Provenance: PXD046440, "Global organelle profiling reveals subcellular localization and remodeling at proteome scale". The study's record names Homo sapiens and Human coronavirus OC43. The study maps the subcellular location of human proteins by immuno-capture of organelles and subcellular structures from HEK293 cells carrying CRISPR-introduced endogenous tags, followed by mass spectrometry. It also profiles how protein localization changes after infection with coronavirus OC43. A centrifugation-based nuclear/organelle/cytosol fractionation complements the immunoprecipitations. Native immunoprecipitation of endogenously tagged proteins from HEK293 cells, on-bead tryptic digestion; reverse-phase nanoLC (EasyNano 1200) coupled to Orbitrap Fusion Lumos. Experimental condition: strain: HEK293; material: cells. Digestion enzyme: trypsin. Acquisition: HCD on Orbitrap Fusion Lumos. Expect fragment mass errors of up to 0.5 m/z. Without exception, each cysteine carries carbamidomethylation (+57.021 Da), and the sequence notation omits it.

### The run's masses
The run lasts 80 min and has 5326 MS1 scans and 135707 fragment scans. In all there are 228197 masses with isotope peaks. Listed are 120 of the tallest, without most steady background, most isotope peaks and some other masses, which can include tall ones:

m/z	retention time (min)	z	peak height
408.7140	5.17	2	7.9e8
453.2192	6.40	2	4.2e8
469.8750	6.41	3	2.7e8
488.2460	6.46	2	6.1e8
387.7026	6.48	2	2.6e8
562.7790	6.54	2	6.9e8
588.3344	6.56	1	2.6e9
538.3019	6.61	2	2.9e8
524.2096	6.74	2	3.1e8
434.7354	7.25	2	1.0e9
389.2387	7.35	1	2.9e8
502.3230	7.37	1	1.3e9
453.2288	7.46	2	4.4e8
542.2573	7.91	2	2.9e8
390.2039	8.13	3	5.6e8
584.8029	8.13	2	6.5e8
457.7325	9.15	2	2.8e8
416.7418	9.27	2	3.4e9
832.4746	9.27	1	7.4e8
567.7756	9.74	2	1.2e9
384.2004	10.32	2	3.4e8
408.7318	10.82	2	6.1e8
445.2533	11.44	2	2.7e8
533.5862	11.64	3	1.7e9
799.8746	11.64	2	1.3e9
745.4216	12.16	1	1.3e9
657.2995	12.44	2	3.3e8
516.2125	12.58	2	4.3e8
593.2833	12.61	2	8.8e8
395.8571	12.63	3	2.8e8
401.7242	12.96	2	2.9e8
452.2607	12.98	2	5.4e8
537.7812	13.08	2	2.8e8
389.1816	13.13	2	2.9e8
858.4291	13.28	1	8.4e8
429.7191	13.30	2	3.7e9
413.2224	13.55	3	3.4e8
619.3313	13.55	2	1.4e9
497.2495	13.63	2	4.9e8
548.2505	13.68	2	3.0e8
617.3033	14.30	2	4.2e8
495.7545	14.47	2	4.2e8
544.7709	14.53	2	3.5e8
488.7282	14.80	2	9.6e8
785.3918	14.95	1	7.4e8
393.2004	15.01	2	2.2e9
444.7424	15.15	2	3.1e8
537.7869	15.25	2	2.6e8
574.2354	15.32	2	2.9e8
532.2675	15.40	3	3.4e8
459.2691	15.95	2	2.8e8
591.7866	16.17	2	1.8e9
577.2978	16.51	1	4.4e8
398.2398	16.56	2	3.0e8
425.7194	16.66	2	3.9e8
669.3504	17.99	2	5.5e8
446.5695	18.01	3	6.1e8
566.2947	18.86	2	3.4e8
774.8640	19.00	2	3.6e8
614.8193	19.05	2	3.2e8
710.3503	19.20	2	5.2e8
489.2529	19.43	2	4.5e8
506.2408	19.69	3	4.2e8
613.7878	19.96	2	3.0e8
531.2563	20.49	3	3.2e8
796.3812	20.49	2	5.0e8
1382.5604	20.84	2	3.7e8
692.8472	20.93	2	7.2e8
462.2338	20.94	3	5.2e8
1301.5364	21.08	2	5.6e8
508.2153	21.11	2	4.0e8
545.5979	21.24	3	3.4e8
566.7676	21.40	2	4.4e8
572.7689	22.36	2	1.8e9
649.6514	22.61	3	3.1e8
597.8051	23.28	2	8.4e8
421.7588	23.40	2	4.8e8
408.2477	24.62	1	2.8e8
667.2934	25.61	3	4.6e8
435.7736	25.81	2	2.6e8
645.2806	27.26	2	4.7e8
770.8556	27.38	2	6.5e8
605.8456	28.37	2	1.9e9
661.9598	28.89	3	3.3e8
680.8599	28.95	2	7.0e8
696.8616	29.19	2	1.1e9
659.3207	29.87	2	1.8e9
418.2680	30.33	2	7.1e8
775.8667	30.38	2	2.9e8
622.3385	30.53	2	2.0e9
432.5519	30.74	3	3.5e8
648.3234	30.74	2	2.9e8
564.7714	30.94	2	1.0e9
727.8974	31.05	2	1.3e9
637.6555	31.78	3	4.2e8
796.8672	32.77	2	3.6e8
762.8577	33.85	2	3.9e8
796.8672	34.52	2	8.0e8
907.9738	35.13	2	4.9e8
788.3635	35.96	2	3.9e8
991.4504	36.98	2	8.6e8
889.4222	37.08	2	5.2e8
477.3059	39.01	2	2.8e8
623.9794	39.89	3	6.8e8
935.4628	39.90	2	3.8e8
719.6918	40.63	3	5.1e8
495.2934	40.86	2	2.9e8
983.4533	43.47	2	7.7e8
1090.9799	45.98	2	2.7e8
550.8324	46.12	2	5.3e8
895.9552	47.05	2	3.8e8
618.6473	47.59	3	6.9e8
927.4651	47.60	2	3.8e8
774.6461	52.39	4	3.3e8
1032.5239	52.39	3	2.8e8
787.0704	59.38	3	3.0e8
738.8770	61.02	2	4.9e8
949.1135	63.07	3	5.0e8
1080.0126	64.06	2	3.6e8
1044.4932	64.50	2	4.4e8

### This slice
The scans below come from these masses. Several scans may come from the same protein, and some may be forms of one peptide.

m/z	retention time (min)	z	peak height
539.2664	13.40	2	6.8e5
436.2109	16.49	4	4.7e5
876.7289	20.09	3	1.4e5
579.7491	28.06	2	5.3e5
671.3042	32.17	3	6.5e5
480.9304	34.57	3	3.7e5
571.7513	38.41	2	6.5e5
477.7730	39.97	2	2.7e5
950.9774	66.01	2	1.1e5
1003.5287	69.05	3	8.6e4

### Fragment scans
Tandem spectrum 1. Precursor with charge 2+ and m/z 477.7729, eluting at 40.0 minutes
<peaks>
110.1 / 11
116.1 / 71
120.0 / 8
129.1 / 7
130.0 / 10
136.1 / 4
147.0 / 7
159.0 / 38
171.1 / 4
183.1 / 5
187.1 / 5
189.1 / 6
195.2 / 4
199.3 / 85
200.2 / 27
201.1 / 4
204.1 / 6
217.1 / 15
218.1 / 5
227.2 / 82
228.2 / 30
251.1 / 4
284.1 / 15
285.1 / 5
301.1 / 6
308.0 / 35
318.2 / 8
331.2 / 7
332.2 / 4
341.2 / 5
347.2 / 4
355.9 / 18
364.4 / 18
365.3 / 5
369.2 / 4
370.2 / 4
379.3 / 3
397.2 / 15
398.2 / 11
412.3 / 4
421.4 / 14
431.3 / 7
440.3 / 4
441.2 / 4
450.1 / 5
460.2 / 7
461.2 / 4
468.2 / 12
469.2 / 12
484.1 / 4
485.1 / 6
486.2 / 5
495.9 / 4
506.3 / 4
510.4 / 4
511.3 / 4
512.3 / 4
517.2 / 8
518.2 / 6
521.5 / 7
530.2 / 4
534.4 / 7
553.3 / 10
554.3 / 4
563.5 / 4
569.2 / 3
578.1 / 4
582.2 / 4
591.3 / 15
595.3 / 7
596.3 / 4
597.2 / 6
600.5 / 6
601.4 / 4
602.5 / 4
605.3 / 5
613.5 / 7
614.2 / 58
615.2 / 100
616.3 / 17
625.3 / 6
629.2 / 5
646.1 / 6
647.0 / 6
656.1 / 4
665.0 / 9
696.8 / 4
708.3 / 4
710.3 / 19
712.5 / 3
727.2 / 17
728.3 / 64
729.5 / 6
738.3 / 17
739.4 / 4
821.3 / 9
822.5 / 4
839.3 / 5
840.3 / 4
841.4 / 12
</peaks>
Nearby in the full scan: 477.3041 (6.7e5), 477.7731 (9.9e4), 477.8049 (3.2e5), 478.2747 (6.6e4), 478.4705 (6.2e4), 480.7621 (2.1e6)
Candidate sequences:
1. ILHGLGFTP, near certain
Fragment assignments:
- H immonium, 110.1
- y1, 116.1
- F immonium, 120.0
- a2, 199.3
- y2, 217.1
- b2, 227.2
- b3 or y3, 364.4
- y6 or b6, 591.3
- y7, 728.3
- y7 isotope, 729.5
- b7, 738.3
- b7 isotope, 739.4
- y8, 841.4

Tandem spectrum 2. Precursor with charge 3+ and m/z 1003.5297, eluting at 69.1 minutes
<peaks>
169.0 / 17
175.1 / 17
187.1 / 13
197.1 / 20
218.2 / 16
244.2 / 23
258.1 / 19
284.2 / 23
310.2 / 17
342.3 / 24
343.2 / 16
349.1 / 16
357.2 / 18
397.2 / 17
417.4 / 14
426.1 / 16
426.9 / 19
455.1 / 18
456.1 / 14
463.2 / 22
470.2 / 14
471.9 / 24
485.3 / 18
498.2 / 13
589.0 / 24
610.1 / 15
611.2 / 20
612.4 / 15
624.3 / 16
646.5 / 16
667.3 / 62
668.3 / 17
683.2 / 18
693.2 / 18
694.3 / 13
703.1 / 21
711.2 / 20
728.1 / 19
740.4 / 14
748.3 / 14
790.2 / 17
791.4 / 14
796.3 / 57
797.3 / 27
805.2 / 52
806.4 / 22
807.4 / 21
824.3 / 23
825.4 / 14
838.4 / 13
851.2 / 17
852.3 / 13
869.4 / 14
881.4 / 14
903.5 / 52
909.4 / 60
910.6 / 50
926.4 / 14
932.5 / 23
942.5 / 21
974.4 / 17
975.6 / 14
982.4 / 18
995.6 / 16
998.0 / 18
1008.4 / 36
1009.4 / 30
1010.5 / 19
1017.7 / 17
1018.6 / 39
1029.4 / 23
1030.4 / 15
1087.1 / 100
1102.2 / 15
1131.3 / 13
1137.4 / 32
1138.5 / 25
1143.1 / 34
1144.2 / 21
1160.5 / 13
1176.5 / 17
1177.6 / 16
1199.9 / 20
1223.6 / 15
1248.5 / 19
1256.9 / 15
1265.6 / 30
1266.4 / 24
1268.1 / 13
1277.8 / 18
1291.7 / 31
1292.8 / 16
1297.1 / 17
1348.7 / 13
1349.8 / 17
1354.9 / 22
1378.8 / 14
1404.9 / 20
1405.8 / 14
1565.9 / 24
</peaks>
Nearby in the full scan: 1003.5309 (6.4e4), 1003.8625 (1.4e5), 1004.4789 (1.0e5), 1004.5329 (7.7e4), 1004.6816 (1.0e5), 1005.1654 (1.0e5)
Candidate sequences:
1. ITSPVLIIHGTEDEVIDFSHGLALFER, near certain
Fragment assignments:
- y1, 175.1
- a2, 187.1
- b2-H2O, 197.1
- b5, 498.2
- b6, 611.2
- y6, 748.3
- y7, 805.2
- y7 isotope, 806.4
- y24+++, 903.5
- y8, 942.5
- b9, 974.4
- y9, 1029.4
- y9 isotope, 1030.4
- b21++, 1131.3
- y20++, 1143.1
- y10, 1176.5
- y10 isotope, 1177.6
- y11, 1291.7
- y11 isotope, 1292.8

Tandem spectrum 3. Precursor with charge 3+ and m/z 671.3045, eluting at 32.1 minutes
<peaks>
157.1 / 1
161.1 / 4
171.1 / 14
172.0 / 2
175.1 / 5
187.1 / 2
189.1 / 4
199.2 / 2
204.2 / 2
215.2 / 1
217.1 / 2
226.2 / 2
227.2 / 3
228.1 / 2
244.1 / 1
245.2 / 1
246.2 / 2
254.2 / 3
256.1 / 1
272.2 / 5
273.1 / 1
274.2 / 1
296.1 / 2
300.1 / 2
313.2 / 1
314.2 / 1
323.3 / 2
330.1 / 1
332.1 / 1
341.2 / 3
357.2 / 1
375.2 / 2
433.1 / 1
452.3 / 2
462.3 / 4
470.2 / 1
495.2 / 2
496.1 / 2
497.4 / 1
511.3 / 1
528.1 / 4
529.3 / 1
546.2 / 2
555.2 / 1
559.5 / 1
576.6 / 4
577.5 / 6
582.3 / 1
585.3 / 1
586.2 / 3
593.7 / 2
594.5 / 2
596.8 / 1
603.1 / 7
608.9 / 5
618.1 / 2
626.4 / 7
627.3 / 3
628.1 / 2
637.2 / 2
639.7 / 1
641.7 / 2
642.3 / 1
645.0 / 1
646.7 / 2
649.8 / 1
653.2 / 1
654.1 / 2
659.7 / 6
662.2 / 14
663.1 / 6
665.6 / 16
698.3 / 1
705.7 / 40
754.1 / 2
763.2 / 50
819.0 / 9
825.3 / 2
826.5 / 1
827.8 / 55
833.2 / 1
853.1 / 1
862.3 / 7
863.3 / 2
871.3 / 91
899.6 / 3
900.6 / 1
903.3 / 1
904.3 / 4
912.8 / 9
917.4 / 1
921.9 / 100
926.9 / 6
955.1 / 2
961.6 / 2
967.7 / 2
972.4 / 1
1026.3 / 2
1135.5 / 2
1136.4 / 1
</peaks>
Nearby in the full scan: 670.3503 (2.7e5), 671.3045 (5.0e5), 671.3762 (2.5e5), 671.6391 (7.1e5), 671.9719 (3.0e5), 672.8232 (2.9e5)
Candidate sequences: not identified

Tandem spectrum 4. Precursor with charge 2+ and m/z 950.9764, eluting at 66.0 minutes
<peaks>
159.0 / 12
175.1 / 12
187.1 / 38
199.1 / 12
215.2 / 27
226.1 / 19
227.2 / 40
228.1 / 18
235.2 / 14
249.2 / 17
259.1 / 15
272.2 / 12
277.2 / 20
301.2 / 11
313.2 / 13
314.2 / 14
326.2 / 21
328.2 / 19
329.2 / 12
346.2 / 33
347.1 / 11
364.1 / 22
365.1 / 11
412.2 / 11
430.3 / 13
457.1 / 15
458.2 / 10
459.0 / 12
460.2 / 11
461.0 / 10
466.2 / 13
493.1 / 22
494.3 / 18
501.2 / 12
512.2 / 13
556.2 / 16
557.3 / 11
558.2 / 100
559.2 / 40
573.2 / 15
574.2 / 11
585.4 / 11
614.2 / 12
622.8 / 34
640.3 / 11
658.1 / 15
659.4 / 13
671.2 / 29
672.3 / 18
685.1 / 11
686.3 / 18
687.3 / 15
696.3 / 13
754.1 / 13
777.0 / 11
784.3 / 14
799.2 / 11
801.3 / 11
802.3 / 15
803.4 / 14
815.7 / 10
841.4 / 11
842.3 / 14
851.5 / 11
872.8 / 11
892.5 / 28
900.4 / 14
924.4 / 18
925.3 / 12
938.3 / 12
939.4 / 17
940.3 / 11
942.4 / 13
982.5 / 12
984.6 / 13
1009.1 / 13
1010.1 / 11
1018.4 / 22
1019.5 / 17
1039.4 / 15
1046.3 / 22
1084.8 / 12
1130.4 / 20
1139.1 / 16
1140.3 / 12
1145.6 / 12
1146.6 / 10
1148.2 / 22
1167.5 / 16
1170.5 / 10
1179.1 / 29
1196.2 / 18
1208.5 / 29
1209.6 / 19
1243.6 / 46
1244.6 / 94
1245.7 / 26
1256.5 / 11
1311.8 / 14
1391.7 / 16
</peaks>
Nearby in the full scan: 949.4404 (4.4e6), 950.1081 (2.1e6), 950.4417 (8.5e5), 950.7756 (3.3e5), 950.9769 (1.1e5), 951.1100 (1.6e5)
Candidate sequences:
1. EFSFFPQSFILPQDAK, near certain
Fragment assignments:
- a2, 249.2
- b2-H2O, 259.1
- b2, 277.2
- b3-H2O, 346.2
- b3, 364.1
- y8++, 466.2
- b4-H2O, 493.1
- y5, 558.2
- y5 isotope, 559.2
- y11++, 622.8
- b5-H2O, 640.3
- b5, 658.1
- y6, 671.2
- y7, 784.3
- y9, 1018.4
- y9 isotope, 1019.5
- y11, 1243.6

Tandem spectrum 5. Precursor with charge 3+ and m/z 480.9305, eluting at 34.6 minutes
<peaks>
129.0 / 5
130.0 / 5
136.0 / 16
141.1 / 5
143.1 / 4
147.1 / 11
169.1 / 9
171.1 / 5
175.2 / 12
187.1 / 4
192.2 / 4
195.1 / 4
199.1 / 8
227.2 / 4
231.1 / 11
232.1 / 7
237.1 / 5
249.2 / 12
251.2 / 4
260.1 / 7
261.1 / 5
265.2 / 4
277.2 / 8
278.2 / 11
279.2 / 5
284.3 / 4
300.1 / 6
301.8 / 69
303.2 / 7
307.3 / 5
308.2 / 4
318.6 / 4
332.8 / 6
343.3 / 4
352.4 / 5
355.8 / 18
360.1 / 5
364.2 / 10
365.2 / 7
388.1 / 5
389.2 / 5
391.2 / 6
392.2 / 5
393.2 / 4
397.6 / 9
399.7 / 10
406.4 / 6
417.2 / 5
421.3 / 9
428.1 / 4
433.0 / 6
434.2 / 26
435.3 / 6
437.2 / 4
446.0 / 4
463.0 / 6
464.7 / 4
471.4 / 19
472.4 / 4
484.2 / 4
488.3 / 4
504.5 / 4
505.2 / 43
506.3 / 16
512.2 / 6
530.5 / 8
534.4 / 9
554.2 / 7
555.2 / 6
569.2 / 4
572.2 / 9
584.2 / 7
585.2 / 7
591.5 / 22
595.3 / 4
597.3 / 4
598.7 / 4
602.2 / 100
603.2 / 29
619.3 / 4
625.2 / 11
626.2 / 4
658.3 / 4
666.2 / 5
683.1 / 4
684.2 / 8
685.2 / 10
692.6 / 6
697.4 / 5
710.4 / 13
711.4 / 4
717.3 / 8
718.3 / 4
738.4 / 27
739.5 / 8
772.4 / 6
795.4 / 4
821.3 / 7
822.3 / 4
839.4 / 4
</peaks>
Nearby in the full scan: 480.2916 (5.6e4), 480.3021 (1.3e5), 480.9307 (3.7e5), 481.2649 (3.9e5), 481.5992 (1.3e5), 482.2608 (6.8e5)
Against scan 1, the neutral mass is about 486.24 Da heavier. The peaks in common include scan 1's b2 and b7. Shifted by that mass: scan 1's y1 to 602.2 (y5 here).
Candidate sequences:
1. ILHGLGFTPAMQR, near certain
Fragment assignments:
- y1, 175.2
- a2, 199.1
- b2, 227.2
- y5++, 301.8
- y2, 303.2
- b3, 364.2
- b4, 421.3
- y3, 434.2
- y3 isotope, 435.3
- y4, 505.2
- y4 isotope, 506.3
- b5, 534.4
- y5, 602.2
- y5 isotope, 603.2
- b7, 738.4
- b7 isotope, 739.5
- b8, 839.4

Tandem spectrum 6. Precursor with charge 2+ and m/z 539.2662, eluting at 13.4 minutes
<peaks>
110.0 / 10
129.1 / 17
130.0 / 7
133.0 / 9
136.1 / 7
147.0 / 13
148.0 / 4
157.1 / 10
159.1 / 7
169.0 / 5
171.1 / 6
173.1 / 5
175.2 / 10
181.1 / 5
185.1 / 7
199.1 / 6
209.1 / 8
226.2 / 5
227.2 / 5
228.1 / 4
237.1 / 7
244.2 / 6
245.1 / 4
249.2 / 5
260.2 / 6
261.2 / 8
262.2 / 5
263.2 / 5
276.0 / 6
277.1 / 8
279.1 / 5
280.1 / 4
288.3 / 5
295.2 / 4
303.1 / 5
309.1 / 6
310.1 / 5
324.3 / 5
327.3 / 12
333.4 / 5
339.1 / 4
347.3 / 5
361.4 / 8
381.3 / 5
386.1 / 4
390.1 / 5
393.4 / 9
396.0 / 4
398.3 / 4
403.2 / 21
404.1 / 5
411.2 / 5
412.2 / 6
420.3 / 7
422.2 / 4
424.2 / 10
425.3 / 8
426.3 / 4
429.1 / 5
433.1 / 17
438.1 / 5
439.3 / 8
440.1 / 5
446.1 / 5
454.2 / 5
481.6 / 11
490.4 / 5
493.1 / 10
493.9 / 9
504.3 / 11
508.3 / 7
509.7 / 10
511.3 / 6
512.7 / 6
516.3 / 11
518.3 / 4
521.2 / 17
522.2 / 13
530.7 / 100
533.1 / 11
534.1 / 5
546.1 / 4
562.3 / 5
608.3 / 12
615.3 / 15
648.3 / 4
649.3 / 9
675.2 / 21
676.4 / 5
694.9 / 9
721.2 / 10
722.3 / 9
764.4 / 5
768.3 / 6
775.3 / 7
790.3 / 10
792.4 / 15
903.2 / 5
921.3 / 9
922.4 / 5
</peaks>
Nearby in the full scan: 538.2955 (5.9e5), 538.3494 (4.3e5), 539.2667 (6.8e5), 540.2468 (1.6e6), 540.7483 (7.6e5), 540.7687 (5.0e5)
Candidate sequences:
1. RMDLVCQR, near certain
Fragment assignments:
- a1, 129.1
- y1-H2O, 157.1
- y1, 175.2
- a2, 260.2
- y2, 303.1
- b3-NH3, 386.1
- b3, 403.2
- b3 isotope, 404.1
- b4, 516.3
- precursor-H2O++, 530.7
- y4, 562.3
- b5, 615.3
- y5, 675.2
- y5 isotope, 676.4
- b6, 775.3
- y6, 790.3
- y7, 921.3
- y7 isotope, 922.4

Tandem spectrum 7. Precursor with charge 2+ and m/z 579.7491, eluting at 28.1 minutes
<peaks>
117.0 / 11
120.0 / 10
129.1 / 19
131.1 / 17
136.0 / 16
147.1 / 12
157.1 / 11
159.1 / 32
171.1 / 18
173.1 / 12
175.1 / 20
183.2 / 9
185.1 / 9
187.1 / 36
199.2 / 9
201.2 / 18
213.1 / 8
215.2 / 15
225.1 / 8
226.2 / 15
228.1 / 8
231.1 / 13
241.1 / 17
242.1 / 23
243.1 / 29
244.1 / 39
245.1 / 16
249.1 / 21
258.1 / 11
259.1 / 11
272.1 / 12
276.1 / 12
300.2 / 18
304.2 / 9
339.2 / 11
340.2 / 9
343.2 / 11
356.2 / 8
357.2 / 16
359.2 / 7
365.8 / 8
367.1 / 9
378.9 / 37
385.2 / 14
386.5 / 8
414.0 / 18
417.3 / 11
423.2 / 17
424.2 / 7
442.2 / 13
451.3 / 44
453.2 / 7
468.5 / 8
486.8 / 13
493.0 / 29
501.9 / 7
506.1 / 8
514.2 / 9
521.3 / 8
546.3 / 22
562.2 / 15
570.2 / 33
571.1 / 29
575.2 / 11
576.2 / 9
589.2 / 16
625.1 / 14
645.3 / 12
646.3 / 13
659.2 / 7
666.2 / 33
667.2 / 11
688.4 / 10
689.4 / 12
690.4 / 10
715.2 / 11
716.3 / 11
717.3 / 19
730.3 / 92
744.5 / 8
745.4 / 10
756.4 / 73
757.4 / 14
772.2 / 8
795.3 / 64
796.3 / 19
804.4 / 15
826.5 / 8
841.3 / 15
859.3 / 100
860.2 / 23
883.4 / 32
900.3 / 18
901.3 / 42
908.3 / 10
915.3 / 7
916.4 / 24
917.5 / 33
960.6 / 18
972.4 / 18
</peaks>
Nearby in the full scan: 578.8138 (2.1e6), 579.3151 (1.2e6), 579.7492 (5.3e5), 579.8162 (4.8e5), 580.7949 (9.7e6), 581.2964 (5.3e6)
Candidate sequences:
1. DAIECFM[Oxidation]TR, near certain
Fragment assignments:
- F immonium, 120.0
- y1-H2O, 157.1
- a2, 159.1
- y1, 175.1
- b2, 187.1
- y2-H2O, 258.1
- y2-NH3, 259.1
- a3, 272.1
- y2, 276.1
- b3, 300.2
- y5++, 365.8
- y3, 423.2
- y4, 570.2
- b5, 589.2
- y5, 730.3
- y6-H2O, 841.3
- y6, 859.3
- y6 isotope, 860.2
- b7, 883.4
- y7, 972.4

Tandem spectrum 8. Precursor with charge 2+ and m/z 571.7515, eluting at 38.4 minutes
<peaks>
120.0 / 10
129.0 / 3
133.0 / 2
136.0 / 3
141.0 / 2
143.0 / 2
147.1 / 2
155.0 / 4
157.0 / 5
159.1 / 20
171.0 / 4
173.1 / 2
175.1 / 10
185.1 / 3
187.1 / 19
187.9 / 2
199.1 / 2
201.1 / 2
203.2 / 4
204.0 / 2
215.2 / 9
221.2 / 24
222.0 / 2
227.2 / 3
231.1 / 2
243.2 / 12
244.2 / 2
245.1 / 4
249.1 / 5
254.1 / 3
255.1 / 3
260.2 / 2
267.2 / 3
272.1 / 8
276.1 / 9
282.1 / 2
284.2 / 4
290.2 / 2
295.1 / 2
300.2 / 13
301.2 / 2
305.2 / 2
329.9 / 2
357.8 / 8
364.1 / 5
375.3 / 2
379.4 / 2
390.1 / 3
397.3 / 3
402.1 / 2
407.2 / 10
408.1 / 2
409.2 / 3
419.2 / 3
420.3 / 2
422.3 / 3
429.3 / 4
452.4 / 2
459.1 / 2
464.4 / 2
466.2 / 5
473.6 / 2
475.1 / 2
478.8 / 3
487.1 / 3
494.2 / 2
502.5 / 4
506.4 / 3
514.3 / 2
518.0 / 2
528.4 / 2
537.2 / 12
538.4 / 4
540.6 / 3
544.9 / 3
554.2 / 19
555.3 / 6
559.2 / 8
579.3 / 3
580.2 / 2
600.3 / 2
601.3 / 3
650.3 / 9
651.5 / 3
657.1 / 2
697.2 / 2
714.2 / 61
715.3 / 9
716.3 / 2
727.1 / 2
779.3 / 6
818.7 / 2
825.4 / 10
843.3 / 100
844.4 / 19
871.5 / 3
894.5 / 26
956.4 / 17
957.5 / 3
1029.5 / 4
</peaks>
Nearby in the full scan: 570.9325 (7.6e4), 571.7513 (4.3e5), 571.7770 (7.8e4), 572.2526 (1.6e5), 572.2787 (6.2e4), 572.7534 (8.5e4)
Compared with scan 7, this peptide measures about 16.00 Da lighter. Shared peaks include that scan's b2, b3, y1 and y2. Shifted by that mass: scan 7's y3 to 407.2, y4 to 554.2, y5 to 714.2, y6 to 843.3, y7 to 956.4.
Candidate sequences:
1. DAIECFMTR, near certain
Fragment assignments:
- F immonium, 120.0
- y1-H2O, 157.0
- a2, 159.1
- y1, 175.1
- b2, 187.1
- a3, 272.1
- y2, 276.1
- b3-H2O, 282.1
- b3, 300.2
- y3, 407.2
- y3 isotope, 408.1
- y4-NH3, 537.2
- y4-NH3 isotope, 538.4
- y4, 554.2
- y4 isotope, 555.3
- y5, 714.2
- y5 isotope, 715.3
- y6-H2O, 825.4
- y6, 843.3
- y6 isotope, 844.4
- y7, 956.4
- y7 isotope, 957.5

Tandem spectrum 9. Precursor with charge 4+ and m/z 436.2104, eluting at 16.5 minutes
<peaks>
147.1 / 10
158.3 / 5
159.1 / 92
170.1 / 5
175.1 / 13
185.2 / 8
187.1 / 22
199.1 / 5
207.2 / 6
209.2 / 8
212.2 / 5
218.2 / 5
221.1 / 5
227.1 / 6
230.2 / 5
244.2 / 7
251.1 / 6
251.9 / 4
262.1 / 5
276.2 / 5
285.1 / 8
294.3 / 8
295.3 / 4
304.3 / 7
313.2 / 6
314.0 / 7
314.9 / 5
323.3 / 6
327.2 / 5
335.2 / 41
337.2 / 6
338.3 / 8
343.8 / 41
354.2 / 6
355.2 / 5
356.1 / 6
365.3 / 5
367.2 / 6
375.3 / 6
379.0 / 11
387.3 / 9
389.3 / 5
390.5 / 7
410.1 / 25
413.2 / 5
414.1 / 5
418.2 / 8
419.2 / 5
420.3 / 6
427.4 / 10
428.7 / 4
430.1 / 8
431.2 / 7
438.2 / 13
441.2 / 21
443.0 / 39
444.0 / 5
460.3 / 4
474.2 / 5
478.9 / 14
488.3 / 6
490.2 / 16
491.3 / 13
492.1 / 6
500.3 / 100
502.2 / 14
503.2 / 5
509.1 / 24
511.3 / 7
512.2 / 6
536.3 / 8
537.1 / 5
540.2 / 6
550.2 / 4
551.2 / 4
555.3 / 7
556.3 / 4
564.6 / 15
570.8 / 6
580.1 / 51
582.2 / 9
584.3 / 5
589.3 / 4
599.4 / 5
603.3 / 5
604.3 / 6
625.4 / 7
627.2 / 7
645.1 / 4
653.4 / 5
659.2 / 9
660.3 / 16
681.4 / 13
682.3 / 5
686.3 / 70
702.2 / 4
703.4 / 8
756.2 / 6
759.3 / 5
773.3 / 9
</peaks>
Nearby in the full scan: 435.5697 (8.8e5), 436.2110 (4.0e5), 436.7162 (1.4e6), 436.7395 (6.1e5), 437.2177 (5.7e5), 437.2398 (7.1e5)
Candidate sequences:
1. RFHWEQDQIAHM[Oxidation]K, near certain
Fragment assignments:
- y1, 147.1
- W immonium, 159.1
- b5++, 379.0
- y7++, 430.1
- b3, 441.2
- b6++, 443.0
- b7++, 500.3
- y4, 502.2
- y4 isotope, 503.2
- b8++, 564.6
- b4, 627.2

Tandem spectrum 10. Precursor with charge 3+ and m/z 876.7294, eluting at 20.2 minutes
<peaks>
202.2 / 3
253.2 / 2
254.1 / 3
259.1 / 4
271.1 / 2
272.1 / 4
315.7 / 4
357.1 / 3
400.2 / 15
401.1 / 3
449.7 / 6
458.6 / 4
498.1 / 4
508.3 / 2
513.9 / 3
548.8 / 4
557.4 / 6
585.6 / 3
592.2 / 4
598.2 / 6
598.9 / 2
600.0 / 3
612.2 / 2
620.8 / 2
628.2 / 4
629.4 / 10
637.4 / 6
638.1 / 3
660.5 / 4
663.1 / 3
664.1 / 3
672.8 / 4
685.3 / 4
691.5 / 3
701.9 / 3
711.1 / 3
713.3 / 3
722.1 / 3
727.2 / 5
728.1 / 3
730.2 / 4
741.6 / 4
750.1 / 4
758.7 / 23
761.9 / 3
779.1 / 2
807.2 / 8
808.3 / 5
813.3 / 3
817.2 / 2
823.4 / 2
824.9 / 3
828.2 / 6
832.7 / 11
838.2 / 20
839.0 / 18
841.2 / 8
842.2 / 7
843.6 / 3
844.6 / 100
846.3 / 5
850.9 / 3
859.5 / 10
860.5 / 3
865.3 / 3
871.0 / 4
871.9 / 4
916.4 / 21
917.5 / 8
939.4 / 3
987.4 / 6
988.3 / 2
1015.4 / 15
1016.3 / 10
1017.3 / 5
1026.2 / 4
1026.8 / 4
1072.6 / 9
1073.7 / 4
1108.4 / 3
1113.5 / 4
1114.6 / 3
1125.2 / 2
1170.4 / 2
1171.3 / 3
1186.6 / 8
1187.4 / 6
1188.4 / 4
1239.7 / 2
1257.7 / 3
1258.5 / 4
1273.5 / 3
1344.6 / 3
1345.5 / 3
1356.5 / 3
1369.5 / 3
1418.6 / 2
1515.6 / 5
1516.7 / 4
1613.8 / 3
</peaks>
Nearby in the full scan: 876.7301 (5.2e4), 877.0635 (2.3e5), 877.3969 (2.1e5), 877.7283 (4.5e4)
Candidate sequences:
1. LREVMESAVGNSSGSGQNEES[Phospho]PRK, very likely
Fragment assignments:
- b2-NH3, 253.2
- y3, 400.2
- y3 isotope, 401.1
- b5, 629.4
- b12++, 637.4
- y15-H3PO4++ or b6, 758.7
- y14++, 779.1
- y7-H3PO4, 841.2
- y17-H3PO4++, 843.6
- b8, 916.4
- b8 isotope, 917.5
- y7, 939.4
- b9, 1015.4
- b9 isotope, 1016.3
- b10, 1072.6
- b10 isotope, 1073.7
- y10-H3PO4, 1113.5
- b11, 1186.6
- y12-H3PO4, 1257.7
- b12, 1273.5
- y15-H3PO4, 1515.6
- y15-H3PO4 isotope, 1516.7
- y15, 1613.8

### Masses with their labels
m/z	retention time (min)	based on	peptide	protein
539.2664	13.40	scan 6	RMDLVCQR	FBXO28
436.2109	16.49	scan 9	RFHWEQDQIAHM[Oxidation]K	ABCF2
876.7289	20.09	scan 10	LREVMESAVGNSSGSGQNEES[Phospho]PRK	FBXO28
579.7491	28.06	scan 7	DAIECFM[Oxidation]TR	ABHD17B
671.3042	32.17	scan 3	no label	-
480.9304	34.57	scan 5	ILHGLGFTPAMQR	ABCF2
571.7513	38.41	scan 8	DAIECFMTR	ABHD17B
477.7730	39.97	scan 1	ILHGLGFTP	ABCF2
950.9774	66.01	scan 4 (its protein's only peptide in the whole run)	EFSFFPQSFILPQDAK	TTLL4 (rests on one peptide)
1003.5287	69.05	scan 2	ITSPVLIIHGTEDEVIDFSHGLALFER	ABHD17B

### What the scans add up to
- Scans 1, 5 and 9: 3 peptides of ATP-binding cassette sub-family F member 2 (ABCF2, Q9UG63). These scans cover residues 211-223 and 327-339 of its 623 residues.
- Scans 2, 7 and 8: 2 peptides of Alpha/beta hydrolase domain-containing protein 17B (ABHD17B, Q5VST6). These scans cover residues 64-72 and 223-249 of its 288 residues.
- Scans 6 and 10: 2 peptides of F-box only protein 28 (FBXO28, Q9NVF7). These scans cover residues 93-100 and 324-347 of its 368 residues.